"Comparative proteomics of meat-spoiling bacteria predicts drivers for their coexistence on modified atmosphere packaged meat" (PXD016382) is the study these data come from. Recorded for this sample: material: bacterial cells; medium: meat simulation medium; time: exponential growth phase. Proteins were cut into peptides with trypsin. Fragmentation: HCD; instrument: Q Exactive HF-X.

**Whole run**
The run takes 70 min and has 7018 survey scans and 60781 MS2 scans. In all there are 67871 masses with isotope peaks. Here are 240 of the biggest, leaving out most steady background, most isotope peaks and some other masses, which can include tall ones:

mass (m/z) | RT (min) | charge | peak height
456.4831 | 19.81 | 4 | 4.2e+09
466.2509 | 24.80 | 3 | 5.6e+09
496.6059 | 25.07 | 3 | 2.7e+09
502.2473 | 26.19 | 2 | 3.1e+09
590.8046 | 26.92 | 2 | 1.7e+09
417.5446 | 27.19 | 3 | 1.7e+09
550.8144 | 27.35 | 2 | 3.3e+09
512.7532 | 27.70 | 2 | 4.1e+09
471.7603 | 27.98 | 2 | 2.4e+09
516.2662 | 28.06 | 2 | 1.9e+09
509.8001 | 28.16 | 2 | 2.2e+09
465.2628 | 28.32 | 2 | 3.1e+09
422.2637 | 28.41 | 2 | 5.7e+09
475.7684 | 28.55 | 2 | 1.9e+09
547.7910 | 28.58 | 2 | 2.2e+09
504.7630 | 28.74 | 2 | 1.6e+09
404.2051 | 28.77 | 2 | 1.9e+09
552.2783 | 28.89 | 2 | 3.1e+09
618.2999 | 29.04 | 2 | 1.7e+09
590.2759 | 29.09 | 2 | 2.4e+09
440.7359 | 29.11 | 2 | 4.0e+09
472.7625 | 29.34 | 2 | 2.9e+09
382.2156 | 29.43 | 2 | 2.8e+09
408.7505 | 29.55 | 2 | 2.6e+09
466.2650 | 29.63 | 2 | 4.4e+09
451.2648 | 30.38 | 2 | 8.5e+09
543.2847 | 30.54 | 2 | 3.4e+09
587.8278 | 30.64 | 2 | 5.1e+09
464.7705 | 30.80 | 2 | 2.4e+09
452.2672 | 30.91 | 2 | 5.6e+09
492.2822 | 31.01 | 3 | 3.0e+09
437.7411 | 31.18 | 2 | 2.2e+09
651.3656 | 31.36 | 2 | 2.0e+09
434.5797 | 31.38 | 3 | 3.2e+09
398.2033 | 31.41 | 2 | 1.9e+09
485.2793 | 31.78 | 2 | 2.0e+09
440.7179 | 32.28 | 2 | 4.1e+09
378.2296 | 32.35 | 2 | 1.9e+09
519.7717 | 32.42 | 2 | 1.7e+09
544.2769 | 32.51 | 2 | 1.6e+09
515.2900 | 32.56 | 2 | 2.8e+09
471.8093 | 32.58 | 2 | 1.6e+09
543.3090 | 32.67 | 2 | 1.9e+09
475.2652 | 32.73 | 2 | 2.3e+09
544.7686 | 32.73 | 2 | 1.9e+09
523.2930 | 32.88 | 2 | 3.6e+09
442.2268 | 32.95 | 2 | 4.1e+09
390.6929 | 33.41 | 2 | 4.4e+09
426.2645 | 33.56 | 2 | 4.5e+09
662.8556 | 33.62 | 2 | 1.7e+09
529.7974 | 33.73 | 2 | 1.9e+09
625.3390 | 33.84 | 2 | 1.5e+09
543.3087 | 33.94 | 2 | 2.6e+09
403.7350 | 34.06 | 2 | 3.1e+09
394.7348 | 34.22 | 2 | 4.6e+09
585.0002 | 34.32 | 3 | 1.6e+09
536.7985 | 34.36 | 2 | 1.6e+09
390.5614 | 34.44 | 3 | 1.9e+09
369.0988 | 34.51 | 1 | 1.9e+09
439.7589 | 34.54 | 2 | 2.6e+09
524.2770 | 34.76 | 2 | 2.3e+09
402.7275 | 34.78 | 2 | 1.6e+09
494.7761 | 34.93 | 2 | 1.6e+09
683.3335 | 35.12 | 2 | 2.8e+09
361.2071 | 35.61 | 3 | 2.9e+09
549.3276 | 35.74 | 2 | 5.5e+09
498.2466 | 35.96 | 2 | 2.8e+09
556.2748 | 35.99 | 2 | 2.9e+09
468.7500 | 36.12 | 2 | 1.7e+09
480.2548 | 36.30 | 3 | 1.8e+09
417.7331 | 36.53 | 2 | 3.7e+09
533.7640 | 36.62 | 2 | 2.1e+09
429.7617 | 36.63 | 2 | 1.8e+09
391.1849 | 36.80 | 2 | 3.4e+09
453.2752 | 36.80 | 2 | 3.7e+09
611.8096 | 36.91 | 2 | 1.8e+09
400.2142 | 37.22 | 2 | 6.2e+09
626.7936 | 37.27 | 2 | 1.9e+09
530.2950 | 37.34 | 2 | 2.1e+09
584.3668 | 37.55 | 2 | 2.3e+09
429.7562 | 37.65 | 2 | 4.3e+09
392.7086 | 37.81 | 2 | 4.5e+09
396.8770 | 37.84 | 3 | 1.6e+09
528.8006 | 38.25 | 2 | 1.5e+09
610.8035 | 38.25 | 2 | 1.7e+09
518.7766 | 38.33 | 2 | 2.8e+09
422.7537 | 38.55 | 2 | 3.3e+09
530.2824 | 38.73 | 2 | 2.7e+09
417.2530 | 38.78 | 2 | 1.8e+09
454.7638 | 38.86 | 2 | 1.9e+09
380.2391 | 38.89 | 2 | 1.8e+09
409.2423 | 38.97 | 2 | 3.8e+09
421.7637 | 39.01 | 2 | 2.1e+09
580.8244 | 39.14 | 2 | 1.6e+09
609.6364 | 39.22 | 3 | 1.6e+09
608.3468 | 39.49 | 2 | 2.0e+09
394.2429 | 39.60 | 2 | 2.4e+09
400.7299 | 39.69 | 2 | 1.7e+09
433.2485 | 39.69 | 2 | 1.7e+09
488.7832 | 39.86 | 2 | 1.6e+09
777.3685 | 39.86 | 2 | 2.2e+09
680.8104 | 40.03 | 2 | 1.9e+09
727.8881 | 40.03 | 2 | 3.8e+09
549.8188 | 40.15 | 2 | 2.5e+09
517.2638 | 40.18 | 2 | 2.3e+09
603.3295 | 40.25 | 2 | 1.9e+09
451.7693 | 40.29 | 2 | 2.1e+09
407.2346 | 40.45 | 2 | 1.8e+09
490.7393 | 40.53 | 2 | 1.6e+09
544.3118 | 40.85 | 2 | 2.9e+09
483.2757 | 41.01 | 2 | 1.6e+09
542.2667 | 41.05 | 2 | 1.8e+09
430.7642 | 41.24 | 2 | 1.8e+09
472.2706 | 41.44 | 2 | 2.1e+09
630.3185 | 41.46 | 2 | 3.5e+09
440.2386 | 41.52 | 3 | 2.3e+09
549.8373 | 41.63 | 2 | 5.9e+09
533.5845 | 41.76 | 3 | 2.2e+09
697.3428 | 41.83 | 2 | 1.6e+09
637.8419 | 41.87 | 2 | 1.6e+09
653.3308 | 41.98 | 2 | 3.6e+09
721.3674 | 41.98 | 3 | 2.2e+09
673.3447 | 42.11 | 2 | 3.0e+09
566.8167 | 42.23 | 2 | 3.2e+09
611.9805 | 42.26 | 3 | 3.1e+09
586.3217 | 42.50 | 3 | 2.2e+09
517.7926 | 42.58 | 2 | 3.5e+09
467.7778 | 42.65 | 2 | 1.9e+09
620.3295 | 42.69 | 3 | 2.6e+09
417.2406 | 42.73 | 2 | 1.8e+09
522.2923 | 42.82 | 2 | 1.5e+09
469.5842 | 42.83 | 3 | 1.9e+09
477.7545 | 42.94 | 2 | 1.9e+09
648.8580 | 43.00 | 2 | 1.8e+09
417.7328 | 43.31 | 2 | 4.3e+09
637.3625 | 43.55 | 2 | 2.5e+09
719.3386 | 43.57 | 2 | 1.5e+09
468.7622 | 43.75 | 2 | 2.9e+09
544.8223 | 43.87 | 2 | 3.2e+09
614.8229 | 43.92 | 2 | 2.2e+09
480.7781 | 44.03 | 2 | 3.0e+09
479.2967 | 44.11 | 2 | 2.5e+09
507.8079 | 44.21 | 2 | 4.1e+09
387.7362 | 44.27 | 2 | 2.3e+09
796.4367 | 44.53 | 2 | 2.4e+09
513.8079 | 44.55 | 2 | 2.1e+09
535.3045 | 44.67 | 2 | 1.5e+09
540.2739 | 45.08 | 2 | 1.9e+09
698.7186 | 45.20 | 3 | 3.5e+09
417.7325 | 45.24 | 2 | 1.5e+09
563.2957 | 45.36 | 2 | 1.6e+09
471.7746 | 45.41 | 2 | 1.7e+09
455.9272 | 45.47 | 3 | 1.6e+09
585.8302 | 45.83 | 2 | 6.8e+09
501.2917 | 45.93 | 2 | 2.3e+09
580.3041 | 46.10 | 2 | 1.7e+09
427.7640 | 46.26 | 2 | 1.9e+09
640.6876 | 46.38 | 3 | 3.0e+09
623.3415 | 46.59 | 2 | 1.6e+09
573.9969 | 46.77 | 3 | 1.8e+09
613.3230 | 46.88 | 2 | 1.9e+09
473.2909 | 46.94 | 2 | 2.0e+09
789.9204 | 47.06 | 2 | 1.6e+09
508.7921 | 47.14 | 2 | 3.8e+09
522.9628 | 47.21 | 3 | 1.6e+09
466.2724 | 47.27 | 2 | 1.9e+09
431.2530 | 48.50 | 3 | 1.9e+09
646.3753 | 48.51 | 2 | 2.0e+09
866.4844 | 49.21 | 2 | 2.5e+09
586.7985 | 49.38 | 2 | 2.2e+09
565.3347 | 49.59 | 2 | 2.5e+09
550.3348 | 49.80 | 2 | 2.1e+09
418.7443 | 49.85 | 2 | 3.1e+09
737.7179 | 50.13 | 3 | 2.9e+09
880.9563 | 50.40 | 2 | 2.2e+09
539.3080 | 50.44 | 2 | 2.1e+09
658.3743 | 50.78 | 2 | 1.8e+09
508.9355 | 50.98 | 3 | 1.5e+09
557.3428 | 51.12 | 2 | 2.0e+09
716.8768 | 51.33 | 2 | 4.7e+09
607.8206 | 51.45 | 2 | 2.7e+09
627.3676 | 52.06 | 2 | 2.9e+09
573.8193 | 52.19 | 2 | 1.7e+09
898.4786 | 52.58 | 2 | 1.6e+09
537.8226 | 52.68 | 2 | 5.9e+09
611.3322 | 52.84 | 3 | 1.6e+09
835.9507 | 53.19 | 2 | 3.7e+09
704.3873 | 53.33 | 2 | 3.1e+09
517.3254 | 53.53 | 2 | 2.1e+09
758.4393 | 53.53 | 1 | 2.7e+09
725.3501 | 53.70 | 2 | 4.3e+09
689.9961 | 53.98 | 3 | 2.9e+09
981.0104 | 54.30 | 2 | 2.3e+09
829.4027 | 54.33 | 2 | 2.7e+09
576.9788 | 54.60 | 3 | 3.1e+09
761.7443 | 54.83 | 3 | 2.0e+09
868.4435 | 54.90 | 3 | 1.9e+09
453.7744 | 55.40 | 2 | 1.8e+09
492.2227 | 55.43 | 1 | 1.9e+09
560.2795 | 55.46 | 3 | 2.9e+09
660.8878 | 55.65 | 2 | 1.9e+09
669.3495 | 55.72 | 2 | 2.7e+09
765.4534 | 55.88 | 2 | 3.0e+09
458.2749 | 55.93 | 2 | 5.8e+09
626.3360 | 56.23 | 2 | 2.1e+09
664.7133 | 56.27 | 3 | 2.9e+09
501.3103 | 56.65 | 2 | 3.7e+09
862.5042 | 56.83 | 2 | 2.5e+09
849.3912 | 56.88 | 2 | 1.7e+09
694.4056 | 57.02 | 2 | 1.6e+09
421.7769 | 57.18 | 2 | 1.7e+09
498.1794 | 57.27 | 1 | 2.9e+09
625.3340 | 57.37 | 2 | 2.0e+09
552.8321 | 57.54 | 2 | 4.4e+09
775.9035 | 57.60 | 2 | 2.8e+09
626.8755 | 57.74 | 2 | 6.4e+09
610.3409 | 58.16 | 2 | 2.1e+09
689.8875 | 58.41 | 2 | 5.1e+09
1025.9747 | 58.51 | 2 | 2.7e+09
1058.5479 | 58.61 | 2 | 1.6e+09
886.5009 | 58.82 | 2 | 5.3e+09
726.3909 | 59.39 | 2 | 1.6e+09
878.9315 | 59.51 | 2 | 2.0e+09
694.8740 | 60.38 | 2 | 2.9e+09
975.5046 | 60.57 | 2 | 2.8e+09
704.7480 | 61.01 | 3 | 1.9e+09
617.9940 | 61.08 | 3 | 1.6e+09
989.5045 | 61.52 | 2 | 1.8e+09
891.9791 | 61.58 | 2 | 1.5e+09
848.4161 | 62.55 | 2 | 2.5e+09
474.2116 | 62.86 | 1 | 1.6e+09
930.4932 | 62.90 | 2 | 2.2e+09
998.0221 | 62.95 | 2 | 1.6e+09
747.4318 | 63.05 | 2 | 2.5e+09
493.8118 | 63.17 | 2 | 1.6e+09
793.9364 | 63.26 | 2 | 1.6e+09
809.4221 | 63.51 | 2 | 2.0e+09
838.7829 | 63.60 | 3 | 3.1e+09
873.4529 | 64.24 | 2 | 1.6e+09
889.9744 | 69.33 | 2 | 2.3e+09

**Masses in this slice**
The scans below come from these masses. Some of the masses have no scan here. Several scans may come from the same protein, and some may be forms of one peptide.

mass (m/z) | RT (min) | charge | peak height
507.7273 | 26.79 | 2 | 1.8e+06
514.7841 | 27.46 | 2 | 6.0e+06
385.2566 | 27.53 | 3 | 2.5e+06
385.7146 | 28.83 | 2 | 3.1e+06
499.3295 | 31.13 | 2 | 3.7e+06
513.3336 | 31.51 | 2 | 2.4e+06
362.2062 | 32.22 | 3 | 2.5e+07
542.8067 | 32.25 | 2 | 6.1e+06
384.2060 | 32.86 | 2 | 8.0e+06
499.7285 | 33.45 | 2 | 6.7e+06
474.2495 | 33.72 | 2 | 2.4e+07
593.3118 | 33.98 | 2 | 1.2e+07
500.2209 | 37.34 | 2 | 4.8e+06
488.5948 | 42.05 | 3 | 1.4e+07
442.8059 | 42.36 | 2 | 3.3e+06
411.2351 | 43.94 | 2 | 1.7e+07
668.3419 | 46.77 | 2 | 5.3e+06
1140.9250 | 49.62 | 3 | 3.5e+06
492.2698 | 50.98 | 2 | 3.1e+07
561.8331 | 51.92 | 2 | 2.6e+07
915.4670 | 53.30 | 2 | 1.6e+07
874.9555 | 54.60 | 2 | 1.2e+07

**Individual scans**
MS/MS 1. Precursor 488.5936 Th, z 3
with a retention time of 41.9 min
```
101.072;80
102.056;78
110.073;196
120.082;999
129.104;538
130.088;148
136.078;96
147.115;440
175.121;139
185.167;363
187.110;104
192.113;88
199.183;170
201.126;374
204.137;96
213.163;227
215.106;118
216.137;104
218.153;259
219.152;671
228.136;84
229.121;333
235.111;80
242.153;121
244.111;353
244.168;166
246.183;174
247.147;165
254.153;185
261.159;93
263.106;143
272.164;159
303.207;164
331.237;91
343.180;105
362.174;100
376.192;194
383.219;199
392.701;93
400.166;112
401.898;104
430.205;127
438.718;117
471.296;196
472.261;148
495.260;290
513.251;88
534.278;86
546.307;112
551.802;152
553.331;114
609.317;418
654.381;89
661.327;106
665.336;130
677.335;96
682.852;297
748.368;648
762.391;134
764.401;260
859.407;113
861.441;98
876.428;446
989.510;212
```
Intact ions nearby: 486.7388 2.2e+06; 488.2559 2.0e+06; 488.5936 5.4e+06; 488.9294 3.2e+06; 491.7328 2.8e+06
Top hit: VFDIIQSDENRK
Confidence: firm, 99%
Next best: none
From: Aspartokinase (KII88_07855, A0AB35G1L3)
Assigned peaks:
120.082 → imm F
219.152 → a2
748.368 → y6
129.104 → y1-H2O
876.428 → y7
147.115 → y1
609.317 → y10^2
201.126 → internal-DI-CO
229.121 → internal-DI
682.852 → y11^2
495.260 → y8^2
989.510 → y8
376.192 → internal-FDI
247.147 → b2
551.802 → y9^2
130.088 → y1-NH3
263.106 → internal-FD
430.205 → y7-NH3^2
242.153 → internal-IQ
438.718 → y7^2
859.407 → y7-NH3
546.307 → y4
362.174 → b3
101.072 → imm Q
235.111 → internal-FD-CO
102.056 → imm E

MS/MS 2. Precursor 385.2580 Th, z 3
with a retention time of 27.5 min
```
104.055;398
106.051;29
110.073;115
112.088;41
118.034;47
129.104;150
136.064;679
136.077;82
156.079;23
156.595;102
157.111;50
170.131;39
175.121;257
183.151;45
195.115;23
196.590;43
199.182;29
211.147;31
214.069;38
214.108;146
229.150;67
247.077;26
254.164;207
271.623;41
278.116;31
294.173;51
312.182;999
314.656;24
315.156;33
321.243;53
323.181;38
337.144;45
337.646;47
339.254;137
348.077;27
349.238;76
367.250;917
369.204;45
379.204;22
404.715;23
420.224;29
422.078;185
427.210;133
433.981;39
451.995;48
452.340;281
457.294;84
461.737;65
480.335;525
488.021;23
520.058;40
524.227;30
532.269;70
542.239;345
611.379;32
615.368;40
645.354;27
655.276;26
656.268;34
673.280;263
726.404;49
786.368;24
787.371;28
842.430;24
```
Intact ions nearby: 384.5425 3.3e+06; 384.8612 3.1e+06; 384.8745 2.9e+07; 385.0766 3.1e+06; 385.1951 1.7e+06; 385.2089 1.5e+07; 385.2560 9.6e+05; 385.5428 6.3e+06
Top hit: KVIVVSAPGKR
Confidence: good, 90%
Next best: none
From: Aspartokinase (KII88_07855, A0AB35G1L3)
Assigned peaks:
175.121 → y1
457.294 → y4
349.238 → b7^2
229.150 → y4^2
157.111 → y1-H2O
112.088 → imm R-NH3
615.368 → y6
211.147 → b2-NH3
Probable co-eluting peptide: RPIIMDDHR/3 at m/z 384.88, with b2 254.164, y2 312.182, b3 367.250, y3 427.210, b4 480.335, y4 542.239, b5 611.379, y5 673.280, b6 726.404, y6 786.368

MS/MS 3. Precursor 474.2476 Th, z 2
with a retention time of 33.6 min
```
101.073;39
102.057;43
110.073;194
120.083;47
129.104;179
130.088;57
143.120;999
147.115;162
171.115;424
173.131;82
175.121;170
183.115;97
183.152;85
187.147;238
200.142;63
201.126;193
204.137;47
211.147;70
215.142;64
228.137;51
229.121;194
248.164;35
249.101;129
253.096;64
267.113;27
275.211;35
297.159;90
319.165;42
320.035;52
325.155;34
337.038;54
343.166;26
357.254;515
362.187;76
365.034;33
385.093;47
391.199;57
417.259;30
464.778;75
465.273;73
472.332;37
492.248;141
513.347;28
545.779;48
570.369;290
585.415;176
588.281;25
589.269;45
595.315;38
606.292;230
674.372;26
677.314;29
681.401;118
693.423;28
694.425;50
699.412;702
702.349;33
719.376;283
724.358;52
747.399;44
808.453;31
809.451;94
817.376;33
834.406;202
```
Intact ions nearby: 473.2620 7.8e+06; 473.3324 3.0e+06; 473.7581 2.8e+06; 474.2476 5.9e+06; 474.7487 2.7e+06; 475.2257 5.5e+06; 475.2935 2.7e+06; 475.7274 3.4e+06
Top hit: LDLNTSER
Confidence: firm, 98%
Next best: none
From: Aspartokinase (KII88_07855, A0AB35G1L3)
Assigned peaks:
719.376 → y6
606.292 → y5
834.406 → y7
229.121 → b2
201.126 → a2
175.121 → y1
492.248 → y4
391.199 → y3
589.269 → y5-NH3
102.057 → imm E
817.376 → y7-NH3
702.349 → y6-NH3
343.166 → internal-DLN
588.281 → y5-H2O

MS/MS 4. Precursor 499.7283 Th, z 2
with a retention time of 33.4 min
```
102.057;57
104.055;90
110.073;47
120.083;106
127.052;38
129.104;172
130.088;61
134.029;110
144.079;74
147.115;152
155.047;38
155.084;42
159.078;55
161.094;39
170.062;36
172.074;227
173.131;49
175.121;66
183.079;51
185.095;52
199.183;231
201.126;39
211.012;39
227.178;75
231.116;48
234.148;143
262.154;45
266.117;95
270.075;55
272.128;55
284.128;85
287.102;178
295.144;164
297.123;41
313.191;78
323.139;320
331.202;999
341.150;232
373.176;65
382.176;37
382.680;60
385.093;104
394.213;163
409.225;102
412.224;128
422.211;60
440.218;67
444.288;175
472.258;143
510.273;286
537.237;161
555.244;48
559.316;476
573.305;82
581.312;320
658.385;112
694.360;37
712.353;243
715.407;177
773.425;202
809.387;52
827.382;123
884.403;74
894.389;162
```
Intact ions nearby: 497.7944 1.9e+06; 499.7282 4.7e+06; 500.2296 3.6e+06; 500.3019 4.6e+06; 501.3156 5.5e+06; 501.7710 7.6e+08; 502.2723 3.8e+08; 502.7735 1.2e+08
Top hit: NGDMATFSR
Confidence: firm, 99%
Next best: none
From: Aspartokinase (KII88_07855, A0AB35G1L3)
Assigned peaks:
581.312 → y5
510.273 → y4
712.353 → y6
172.074 → b2
287.102 → b3
827.382 → y7
120.083 → imm F
409.225 → y3
104.055 → imm M
884.403 → y8
144.079 → a2
175.121 → y1
270.075 → b3-NH3
262.154 → y2
155.047 → b2-NH3

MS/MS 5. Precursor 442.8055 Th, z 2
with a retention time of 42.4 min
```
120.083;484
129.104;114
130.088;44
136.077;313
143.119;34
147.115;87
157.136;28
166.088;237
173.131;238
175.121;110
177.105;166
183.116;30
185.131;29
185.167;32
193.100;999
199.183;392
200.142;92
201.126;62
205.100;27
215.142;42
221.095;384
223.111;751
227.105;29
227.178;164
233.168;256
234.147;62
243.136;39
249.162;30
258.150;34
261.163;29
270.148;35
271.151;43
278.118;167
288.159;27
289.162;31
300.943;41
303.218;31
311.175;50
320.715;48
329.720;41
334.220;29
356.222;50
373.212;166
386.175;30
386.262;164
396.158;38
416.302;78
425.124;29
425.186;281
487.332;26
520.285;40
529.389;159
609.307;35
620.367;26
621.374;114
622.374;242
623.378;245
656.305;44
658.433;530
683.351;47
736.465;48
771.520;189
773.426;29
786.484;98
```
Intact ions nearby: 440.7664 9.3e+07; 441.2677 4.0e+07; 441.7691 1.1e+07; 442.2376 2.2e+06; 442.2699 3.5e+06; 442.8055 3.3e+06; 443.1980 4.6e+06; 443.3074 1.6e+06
Top hit: ILELLKR
Confidence: tentative, 40%
Next best: ILEILKR - tentative, 40%; LLELIKR - speculative, 20%
From: Aspartokinase (KII88_07855, A0AB35G1L3)
Assigned peaks, taking the likeliest candidate:
658.433 → y5
199.183 → a2
771.520 → y6
386.262 → y6^2
227.178 → b2
529.389 → y4
175.121 → y1
416.302 → y3
356.222 → b3
320.715 → y5-H2O^2
329.720 → y5^2
303.218 → y2

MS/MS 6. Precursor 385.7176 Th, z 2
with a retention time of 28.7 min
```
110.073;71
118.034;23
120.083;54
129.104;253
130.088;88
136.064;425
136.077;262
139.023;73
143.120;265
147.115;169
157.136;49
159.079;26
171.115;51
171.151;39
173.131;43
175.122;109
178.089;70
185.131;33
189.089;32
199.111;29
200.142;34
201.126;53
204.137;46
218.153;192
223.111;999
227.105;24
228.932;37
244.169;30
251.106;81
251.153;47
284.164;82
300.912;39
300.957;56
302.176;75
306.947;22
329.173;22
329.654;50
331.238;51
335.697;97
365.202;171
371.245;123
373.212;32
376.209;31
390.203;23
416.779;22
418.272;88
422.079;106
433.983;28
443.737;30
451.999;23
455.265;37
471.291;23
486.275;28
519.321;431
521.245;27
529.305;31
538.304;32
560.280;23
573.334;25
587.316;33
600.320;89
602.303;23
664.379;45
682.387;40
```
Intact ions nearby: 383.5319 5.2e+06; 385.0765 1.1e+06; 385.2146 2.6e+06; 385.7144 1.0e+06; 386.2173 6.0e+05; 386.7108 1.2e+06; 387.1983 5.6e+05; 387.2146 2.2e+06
Top hit: SYTSIAK isolated at M+1
Confidence: firm, 99%
Next best: none
From: Aspartokinase (KII88_07855, A0AB35G1L3)
Assigned peaks:
223.111 → a2
519.321 → y5
136.077 → imm Y
129.104 → y1-H2O
218.153 → y2
147.115 → y1
418.272 → y4
130.088 → y1-NH3
284.164 → internal-TSI-H2O
251.106 → b2
302.176 → internal-TSI
201.126 → y2-NH3
331.238 → y3
157.136 → internal-IA-CO
664.379 → y6-H2O
682.387 → y6
200.142 → y2-H2O
185.131 → internal-IA
189.089 → internal-TS
373.212 → internal-TSIA
376.209 → precursor-H2O^2

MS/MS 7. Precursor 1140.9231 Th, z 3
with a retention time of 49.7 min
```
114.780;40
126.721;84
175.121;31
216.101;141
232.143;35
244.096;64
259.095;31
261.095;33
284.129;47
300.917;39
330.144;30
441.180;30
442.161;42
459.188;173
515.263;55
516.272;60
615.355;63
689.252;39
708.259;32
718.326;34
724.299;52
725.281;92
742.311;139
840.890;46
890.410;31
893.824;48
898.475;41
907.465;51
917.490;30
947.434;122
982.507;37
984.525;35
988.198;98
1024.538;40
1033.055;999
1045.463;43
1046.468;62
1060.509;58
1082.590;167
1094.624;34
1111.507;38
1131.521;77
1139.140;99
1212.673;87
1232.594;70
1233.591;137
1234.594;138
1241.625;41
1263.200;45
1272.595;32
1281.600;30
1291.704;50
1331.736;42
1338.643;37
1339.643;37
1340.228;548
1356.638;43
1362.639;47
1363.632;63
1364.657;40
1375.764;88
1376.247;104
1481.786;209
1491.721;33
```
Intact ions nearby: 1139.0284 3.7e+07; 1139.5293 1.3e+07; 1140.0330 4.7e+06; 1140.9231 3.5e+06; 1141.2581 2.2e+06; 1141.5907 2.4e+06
Top hit: NTNEPDAPGTFIVPPTEVQQTRPVTGIANSNR
Confidence: good, 90%
Next best: none
From: Aspartokinase (KII88_07855, A0AB35G1L3)
Assigned peaks:
1033.055 → y19^2
1340.228 → y25^2
1481.786 → y28^2
459.188 → b4
1082.590 → y20^2
216.101 → b2
742.311 → b7
1139.140 → y21^2
725.281 → b7-NH3
1375.764 → y26^2
1212.673 → y22^2
244.096 → internal-NE
615.355 → internal-PGTFIV
724.299 → b7-H2O
1291.704 → y24^2
284.129 → internal-PDA
1263.200 → y23^2
442.161 → b4-NH3
1024.538 → y19-NH3^2
1339.643 → b13-NH3
1338.643 → b13-H2O
984.525 → y18^2
175.121 → y1
441.180 → b4-H2O
330.144 → b3

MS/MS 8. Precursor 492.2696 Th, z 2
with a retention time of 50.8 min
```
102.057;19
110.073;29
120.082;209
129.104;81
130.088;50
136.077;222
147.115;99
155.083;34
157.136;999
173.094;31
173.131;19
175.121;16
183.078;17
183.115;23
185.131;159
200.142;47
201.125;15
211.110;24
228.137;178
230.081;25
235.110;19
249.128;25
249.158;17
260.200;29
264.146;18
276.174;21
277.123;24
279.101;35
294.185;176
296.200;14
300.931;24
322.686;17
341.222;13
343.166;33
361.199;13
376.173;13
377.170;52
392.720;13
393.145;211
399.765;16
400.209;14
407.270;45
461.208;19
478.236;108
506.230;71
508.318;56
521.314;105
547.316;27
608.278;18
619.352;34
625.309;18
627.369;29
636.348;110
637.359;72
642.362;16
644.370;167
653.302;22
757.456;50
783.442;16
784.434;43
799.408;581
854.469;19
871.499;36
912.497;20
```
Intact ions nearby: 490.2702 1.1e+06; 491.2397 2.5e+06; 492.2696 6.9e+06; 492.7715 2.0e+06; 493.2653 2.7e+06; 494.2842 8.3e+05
Top hit: AIYDNIFK
Confidence: firm, 99%
Next best: none
From: Aspartokinase (KII88_07855, A0AB35G1L3)
Assigned peaks:
157.136 → a2
799.408 → y6
136.077 → imm Y
393.145 → internal-YDN
120.082 → imm F
228.137 → internal-NI
294.185 → y2
185.131 → b2
636.348 → y5
521.314 → y4
147.115 → y1
129.104 → y1-H2O
506.230 → internal-IYDN
130.088 → y1-NH3
200.142 → internal-NI-CO
407.270 → y3
279.101 → internal-YD
343.166 → internal-DNI
230.081 → internal-DN
276.174 → y2-H2O
912.497 → y7
400.209 → y6^2

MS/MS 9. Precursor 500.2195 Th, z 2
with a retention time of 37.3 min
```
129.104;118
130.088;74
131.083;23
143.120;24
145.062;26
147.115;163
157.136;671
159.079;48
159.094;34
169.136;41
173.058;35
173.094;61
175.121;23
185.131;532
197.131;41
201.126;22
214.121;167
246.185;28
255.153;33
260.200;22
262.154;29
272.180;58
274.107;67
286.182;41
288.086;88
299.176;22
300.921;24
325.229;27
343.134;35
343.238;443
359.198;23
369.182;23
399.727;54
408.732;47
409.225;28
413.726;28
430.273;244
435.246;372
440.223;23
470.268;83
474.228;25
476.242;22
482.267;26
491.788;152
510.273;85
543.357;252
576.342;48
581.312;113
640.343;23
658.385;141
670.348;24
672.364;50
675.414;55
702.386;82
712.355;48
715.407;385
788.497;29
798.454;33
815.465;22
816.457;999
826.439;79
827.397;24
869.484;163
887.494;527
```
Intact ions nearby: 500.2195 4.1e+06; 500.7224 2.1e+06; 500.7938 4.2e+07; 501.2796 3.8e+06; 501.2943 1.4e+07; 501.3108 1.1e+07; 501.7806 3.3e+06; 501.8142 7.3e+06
Against scan 4, the neutral mass is about 0.98 Da heavier. The peaks in common include that scan's y1, y2, y3, y4, y5 and y6. Moved by the same mass: scan 4's b2 to 173.058, b3 to 288.086.
Top hit: N[+0.9840]GDMATFSR
Confidence: good, 90%
Next best: none
From: Aspartokinase (KII88_07855, A0AB35G1L3)
Assigned peaks:
581.312 → y5
288.086 → b3
510.273 → y4
712.355 → y6
173.058 → b2
262.154 → y2
409.225 → y3
145.062 → a2
175.121 → y1

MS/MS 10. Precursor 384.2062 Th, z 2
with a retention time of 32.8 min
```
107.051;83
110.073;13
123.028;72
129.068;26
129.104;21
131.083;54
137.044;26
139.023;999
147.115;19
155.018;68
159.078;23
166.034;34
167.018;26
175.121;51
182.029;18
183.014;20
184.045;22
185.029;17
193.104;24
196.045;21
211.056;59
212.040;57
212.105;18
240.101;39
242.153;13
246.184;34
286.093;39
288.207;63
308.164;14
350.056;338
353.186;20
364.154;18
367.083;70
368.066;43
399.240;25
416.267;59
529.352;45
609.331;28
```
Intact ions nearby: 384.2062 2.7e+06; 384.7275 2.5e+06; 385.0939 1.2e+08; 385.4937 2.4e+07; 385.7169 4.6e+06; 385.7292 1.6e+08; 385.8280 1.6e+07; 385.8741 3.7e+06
Top hit: SATFDVK
Confidence: good, 90%
Next best: none
From: Aspartokinase (KII88_07855, A0AB35G1L3)
Assigned peaks:
131.083 → a2
246.184 → y2
609.331 → y5
159.078 → b2
129.104 → y1-H2O
147.115 → y1

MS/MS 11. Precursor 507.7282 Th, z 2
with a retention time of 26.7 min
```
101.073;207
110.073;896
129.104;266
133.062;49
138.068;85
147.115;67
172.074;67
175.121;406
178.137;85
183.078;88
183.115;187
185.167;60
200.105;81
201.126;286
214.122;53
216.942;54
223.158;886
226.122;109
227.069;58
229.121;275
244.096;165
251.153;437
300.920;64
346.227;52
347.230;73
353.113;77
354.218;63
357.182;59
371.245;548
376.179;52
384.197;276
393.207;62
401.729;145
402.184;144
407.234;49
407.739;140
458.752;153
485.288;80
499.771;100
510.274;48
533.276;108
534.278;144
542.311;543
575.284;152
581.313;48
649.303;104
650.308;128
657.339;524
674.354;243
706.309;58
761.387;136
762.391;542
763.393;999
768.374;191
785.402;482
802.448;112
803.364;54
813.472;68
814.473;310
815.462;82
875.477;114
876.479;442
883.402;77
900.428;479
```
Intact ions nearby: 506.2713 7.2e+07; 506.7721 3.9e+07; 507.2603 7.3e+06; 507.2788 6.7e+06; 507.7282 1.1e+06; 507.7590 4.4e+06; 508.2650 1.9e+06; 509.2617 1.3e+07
Against scan 4, the neutral mass is about 16.00 Da heavier. Recurring here: that scan's b2, y1, y4 and y5.
Top hit: NGDM[+15.9949]ATFSR
Confidence: good, 90%
Next best: none
From: Aspartokinase (KII88_07855, A0AB35G1L3)
Assigned peaks:
175.121 → y1
172.074 → b2
510.274 → y4
581.313 → y5

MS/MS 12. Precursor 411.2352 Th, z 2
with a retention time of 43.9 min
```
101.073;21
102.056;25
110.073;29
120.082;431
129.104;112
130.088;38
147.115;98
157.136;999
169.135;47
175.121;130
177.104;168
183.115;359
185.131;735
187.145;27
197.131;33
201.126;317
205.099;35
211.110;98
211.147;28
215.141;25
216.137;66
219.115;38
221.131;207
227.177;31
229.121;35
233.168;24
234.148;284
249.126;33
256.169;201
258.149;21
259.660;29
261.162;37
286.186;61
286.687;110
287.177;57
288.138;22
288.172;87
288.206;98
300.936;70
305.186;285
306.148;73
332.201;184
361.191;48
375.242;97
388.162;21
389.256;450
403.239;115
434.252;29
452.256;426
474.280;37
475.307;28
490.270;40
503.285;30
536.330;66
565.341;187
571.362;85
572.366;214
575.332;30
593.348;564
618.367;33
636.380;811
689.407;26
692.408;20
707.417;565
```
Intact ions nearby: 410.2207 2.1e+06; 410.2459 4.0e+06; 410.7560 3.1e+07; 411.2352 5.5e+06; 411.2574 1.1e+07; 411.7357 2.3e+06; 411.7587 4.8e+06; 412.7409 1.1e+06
Top hit: EVGFTLR
Confidence: firm, 99%
Next best: none
From: Aspartokinase (KII88_07855, A0AB35G1L3)
Assigned peaks:
593.348 → y5
389.256 → y3
120.082 → imm F
201.126 → a2
175.121 → y1
211.110 → b2-H2O
288.206 → y2
288.172 → y5-H2O^2
306.148 → internal-GFT
536.330 → y4
229.121 → b2
575.332 → y5-H2O
259.660 → y4-H2O^2
102.056 → a1
288.138 → internal-GFT-H2O
258.149 → a3
Probable co-eluting peptide: LAAIFASK/2 at m/z 410.76, with y1 147.115, b2 185.131, y2 234.148, b3 256.169, y3 305.186, y4 452.256, y5 565.341, y6 636.380, y7 707.417

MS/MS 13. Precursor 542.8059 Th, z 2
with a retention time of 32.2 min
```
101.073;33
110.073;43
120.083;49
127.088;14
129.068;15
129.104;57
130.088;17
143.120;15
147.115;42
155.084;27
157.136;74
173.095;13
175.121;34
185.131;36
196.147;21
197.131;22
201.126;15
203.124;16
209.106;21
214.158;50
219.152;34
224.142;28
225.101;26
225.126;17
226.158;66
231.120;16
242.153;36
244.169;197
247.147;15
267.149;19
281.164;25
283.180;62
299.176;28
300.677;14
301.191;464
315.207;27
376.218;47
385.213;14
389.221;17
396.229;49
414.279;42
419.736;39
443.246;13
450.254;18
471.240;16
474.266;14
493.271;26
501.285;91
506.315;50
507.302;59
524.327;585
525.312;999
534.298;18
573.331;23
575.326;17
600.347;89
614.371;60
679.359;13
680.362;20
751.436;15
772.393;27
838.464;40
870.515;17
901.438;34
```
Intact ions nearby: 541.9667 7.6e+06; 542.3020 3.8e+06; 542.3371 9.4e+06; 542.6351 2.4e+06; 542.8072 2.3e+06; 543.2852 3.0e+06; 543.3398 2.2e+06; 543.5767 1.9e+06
Top hit: VFSHLGTPAR
Confidence: good, 90%
Next best: none
From: Aspartokinase (KII88_07855, A0AB35G1L3)
Assigned peaks:
501.285 → y5
614.371 → y6
120.083 → imm F
376.218 → y7^2
110.073 → imm H
838.464 → y8
419.736 → y8^2
175.121 → y1
219.152 → a2
299.176 → y6-NH3^2
493.271 → y9^2
534.298 → precursor-NH3^2
471.240 → b4
751.436 → y7
247.147 → b2
443.246 → a4
Probable co-eluting peptide: HALQTQLQQSVNQK/3 at m/z 541.63, with y1 147.115, b2 209.106, y3 389.221, b4 450.254, y5 575.326, b6 679.359

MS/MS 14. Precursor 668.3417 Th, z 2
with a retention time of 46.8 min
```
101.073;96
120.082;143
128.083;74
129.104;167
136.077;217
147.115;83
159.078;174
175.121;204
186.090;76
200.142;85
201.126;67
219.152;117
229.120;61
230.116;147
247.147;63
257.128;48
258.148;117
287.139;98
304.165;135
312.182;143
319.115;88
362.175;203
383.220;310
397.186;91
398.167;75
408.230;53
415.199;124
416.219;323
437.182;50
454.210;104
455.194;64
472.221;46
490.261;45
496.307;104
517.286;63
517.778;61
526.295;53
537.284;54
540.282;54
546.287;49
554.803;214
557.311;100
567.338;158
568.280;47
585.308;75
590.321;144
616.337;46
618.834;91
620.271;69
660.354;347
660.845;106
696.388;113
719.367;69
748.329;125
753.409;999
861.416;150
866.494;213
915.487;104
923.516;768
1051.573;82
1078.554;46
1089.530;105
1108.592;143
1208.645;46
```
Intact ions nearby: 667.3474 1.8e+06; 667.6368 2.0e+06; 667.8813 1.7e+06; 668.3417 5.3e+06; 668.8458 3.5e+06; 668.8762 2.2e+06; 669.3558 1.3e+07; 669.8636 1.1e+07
Compared with scan 1, this peptide measures about 128.09 Da lighter. Shared peaks include scan 1's b2 and b3. Moved by the same mass: that scan's y6 to 620.271 (y5 here), y7 to 748.329 (y6 here), y8 to 861.416 (y7 here).
Top hit: VFDIIQSDENR
Confidence: good, 90%
Next best: none
From: Aspartokinase (KII88_07855, A0AB35G1L3)
Assigned peaks:
175.121 → y1
362.175 → b3
861.416 → y7
120.082 → imm F
748.329 → y6
219.152 → a2
1089.530 → y9
101.073 → imm Q
620.271 → y5
247.147 → b2

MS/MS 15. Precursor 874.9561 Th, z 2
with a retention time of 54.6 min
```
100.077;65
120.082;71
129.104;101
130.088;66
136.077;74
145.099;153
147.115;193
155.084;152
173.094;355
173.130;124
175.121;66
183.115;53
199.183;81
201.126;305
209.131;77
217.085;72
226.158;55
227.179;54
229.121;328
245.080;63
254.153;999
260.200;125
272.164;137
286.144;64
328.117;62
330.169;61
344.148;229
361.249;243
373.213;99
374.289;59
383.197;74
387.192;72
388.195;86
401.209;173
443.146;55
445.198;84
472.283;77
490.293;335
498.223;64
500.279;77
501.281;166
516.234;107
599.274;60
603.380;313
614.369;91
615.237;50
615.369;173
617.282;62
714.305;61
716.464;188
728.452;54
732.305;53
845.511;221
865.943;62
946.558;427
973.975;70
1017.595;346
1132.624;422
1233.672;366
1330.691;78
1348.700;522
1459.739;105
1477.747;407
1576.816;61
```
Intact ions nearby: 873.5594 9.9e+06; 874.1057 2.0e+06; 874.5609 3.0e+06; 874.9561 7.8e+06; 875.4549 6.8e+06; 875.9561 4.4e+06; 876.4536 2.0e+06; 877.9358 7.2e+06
Top hit: ATVEDTDATEIIETIK
Confidence: firm, 99%
Next best: none
From: Aspartokinase (KII88_07855, A0AB35G1L3)
Assigned peaks:
254.153 → b3-H2O
1348.700 → y12
946.558 → y8
1132.624 → y10
1477.747 → y13
1233.672 → y11
173.094 → b2
1017.595 → y9
490.293 → y4
229.121 → internal-VE
603.380 → y5
201.126 → internal-TV
361.249 → y3
344.148 → internal-VED
845.511 → y7
147.115 → y1
716.464 → y6
401.209 → b4
145.099 → a2
155.084 → b2-H2O
272.164 → b3
260.200 → y2
173.130 → internal-TV-CO
516.234 → b5
1459.739 → y13-H2O
129.104 → y1-H2O
373.213 → a4
445.198 → internal-TVED
199.183 → internal-II-CO
1330.691 → y12-H2O
472.283 → y4-H2O
383.197 → b4-H2O
217.085 → internal-DT
130.088 → y1-NH3
498.223 → b5-H2O
245.080 → internal-ED
617.282 → b6
865.943 → precursor-H2O^2
714.305 → b7-H2O
1576.816 → y14
330.169 → internal-TVE
599.274 → b6-H2O
227.179 → internal-II
183.115 → internal-TV-H2O

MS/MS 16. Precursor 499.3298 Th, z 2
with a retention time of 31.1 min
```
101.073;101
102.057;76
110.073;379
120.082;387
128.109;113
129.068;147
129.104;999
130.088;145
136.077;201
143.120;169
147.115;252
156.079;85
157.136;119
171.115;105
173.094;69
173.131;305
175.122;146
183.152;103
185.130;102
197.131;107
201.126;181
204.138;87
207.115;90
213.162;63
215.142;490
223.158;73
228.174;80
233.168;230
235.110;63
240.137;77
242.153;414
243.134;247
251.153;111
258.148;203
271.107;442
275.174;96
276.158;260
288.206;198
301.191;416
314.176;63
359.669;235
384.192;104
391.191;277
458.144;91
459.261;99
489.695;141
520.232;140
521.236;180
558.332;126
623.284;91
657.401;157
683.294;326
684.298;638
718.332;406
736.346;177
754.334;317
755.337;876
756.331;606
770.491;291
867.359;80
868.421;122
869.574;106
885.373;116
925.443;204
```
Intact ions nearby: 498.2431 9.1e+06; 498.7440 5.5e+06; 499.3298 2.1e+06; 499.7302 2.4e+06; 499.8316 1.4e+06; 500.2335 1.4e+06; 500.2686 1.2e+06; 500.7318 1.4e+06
Top hit: KVIVVSAPGK
Confidence: good, 90%
Next best: none
From: Aspartokinase (KII88_07855, A0AB35G1L3)
Assigned peaks:
129.104 → y1-H2O
301.191 → y3
770.491 → y8
147.115 → y1
657.401 → y7
130.088 → y1-NH3
558.332 → y6
459.261 → y5
204.138 → y2
228.174 → b2

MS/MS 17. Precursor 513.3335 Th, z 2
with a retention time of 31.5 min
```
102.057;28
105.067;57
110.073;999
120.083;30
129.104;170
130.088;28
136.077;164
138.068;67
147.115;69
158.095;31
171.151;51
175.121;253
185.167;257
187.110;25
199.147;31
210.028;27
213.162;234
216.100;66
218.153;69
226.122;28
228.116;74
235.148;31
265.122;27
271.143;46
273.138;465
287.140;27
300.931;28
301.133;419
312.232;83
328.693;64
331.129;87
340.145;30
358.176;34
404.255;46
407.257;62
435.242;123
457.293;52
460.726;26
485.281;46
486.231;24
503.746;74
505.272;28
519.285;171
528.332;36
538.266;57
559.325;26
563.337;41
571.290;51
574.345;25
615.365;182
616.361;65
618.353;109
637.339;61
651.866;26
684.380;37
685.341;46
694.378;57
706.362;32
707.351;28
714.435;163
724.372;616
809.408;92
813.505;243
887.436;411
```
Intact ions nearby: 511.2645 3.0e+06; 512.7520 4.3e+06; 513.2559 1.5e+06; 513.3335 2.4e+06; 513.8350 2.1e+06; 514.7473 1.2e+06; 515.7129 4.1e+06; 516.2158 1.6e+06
Compared with scan 2, the neutral mass is about 128.10 Da lighter. Recurring here: scan 2's y1, y4 and y6.
Top hit: VIVVSAPGKR
Confidence: firm, 99%
Next best: none
From: Aspartokinase (KII88_07855, A0AB35G1L3)
Assigned peaks:
185.167 → a2
175.121 → y1
813.505 → y8
213.162 → b2
615.365 → y6
714.435 → y7
312.232 → b3
407.257 → y8^2
457.293 → y4
528.332 → y5
158.095 → y1-NH3
226.122 → internal-APG
Probable co-eluting peptide: HYSVYAER/2 at m/z 512.75, with b2 301.133, y4 538.266, y5 637.339, y6 724.372, y7 887.436

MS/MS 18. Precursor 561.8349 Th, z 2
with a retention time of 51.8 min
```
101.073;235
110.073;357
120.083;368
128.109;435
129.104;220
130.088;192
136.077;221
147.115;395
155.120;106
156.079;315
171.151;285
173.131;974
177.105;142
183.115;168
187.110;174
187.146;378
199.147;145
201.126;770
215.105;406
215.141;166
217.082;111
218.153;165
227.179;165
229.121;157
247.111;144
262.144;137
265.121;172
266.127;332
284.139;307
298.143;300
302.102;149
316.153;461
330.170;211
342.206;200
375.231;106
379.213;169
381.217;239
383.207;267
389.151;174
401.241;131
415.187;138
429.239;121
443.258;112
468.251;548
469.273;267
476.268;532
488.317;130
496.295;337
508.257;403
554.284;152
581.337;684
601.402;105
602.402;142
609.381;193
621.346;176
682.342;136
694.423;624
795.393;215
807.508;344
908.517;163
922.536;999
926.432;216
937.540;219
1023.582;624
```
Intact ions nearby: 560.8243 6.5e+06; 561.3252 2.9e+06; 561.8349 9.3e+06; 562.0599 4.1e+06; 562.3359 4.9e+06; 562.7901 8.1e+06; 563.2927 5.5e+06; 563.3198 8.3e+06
Top hit: VTDLLLSYAK
Confidence: good, 90%
Next best: none
From: Aspartokinase (KII88_07855, A0AB35G1L3)
Assigned peaks:
922.536 → y8
173.131 → a2
201.126 → b2
581.337 → y5
694.423 → y6
1023.582 → y9
468.251 → y4
316.153 → b3
147.115 → y1
807.508 → y7
298.143 → b3-H2O
381.217 → y3
136.077 → imm Y
129.104 → y1-H2O
330.170 → internal-TDL
342.206 → internal-DLL
130.088 → y1-NH3
183.115 → b2-H2O
218.153 → y2
227.179 → internal-LL
229.121 → internal-DL
401.241 → a4
429.239 → b4
443.258 → internal-TDLL
217.082 → internal-TD
Probable co-eluting peptide: HQIELQDTQLTPAHLAGMIK/4 at m/z 561.81, with b2 266.127, b3 379.213, b4 508.257, b5 621.346, y9 937.540

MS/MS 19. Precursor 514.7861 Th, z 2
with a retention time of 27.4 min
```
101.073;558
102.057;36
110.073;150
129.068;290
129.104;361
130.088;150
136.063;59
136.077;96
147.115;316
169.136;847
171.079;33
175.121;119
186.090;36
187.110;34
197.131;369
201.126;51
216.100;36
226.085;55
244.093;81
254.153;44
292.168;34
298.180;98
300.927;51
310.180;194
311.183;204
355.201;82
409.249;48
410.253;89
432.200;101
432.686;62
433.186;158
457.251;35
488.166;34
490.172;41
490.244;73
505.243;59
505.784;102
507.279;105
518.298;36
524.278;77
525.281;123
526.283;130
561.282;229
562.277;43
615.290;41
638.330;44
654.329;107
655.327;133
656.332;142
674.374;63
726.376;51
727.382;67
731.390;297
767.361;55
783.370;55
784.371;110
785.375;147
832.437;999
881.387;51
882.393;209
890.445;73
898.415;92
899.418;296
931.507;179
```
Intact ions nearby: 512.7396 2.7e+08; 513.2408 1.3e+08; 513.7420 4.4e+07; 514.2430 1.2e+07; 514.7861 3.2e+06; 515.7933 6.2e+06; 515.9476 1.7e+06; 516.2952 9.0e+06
Top hit: PVTGIANSNR
Confidence: firm, 99%
Next best: none
From: Aspartokinase (KII88_07855, A0AB35G1L3)
Assigned peaks:
832.437 → y8
169.136 → a2
197.131 → b2
731.390 → y7
561.282 → y5
931.507 → y9
175.121 → y1
505.784 → precursor-H2O^2
298.180 → b3
355.201 → b4
490.244 → y4
457.251 → y9-H2O^2

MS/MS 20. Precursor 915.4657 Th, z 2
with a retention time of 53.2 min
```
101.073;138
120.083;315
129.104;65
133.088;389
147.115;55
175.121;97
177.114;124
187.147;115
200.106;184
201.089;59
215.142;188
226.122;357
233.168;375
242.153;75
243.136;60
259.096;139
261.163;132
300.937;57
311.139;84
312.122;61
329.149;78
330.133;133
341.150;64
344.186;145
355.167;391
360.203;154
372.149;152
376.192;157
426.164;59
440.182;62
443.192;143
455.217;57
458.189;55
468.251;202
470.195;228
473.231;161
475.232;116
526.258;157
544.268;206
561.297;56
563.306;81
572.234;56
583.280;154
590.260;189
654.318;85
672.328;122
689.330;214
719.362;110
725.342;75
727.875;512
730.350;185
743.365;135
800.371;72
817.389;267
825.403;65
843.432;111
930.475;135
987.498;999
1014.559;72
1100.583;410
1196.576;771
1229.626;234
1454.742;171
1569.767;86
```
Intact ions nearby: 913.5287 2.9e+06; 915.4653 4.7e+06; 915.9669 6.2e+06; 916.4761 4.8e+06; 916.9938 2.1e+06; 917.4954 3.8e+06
Top hit: FIDPQEIGLQVDDNAR
Confidence: firm, 99%
Next best: none
From: Aspartokinase (KII88_07855, A0AB35G1L3)
Assigned peaks:
987.498 → y9
727.875 → y13^2
1100.583 → y10
355.167 → internal-PQE
233.168 → a2
226.122 → internal-PQ
120.083 → imm F
817.389 → y7
1229.626 → y11
470.195 → internal-DPQE
689.330 → y6
468.251 → internal-PQEI
590.260 → y5
215.142 → internal-EI-CO
730.350 → b6
1454.742 → y13
376.192 → b3
360.203 → y3
101.073 → imm Q
930.475 → y8
330.133 → internal-VDD
261.163 → b2
475.232 → y4
843.432 → b7
719.362 → y13-NH3^2
175.121 → y1
1569.767 → y14
242.153 → internal-LQ
341.150 → internal-DPQ
243.136 → internal-EI

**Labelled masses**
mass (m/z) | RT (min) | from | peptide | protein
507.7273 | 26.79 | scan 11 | NGDM[+15.9949]ATFSR | Aspartokinase (A0AB35G1L3)
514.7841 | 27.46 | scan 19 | PVTGIANSNR | Aspartokinase (A0AB35G1L3)
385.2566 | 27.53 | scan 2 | KVIVVSAPGKR | Aspartokinase (A0AB35G1L3)
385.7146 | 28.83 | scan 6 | SYTSIAK isolated at M+1 | Aspartokinase (A0AB35G1L3)
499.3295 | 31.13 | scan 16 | KVIVVSAPGK | Aspartokinase (A0AB35G1L3)
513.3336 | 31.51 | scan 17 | VIVVSAPGKR | Aspartokinase (A0AB35G1L3)
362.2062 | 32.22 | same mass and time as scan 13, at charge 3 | VFSHLGTPAR | Aspartokinase (A0AB35G1L3)
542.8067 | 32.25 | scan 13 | VFSHLGTPAR | Aspartokinase (A0AB35G1L3)
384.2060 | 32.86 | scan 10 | SATFDVK | Aspartokinase (A0AB35G1L3)
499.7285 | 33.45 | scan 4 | NGDMATFSR | Aspartokinase (A0AB35G1L3)
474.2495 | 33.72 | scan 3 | LDLNTSER | Aspartokinase (A0AB35G1L3)
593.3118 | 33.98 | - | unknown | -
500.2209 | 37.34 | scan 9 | N[+0.9840]GDMATFSR | Aspartokinase (A0AB35G1L3)
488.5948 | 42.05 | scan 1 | VFDIIQSDENRK | Aspartokinase (A0AB35G1L3)
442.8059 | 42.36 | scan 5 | ILELLKR (I or L uncertain) | Aspartokinase (A0AB35G1L3)
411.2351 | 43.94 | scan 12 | EVGFTLR | Aspartokinase (A0AB35G1L3)
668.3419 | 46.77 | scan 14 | VFDIIQSDENR | Aspartokinase (A0AB35G1L3)
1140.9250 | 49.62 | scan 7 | NTNEPDAPGTFIVPPTEVQQTRPVTGIANSNR | Aspartokinase (A0AB35G1L3)
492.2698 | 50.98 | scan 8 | AIYDNIFK | Aspartokinase (A0AB35G1L3)
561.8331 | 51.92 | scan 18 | VTDLLLSYAK | Aspartokinase (A0AB35G1L3)
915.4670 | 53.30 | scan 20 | FIDPQEIGLQVDDNAR | Aspartokinase (A0AB35G1L3)
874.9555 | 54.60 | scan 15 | ATVEDTDATEIIETIK | Aspartokinase (A0AB35G1L3)

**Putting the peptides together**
- Scans 1, 2, 3, 4, 5, 6, 7, 8, 9, 10, 11, 12, 13, 14, 15, 16, 17, 18, 19 and 20: 18 peptides of Aspartokinase (KII88_07855, A0AB35G1L3). These scans cover residues 20-41, 48-73, 130-177, 189-197, 277-308, 322-335 and 444-451 of its 452 residues.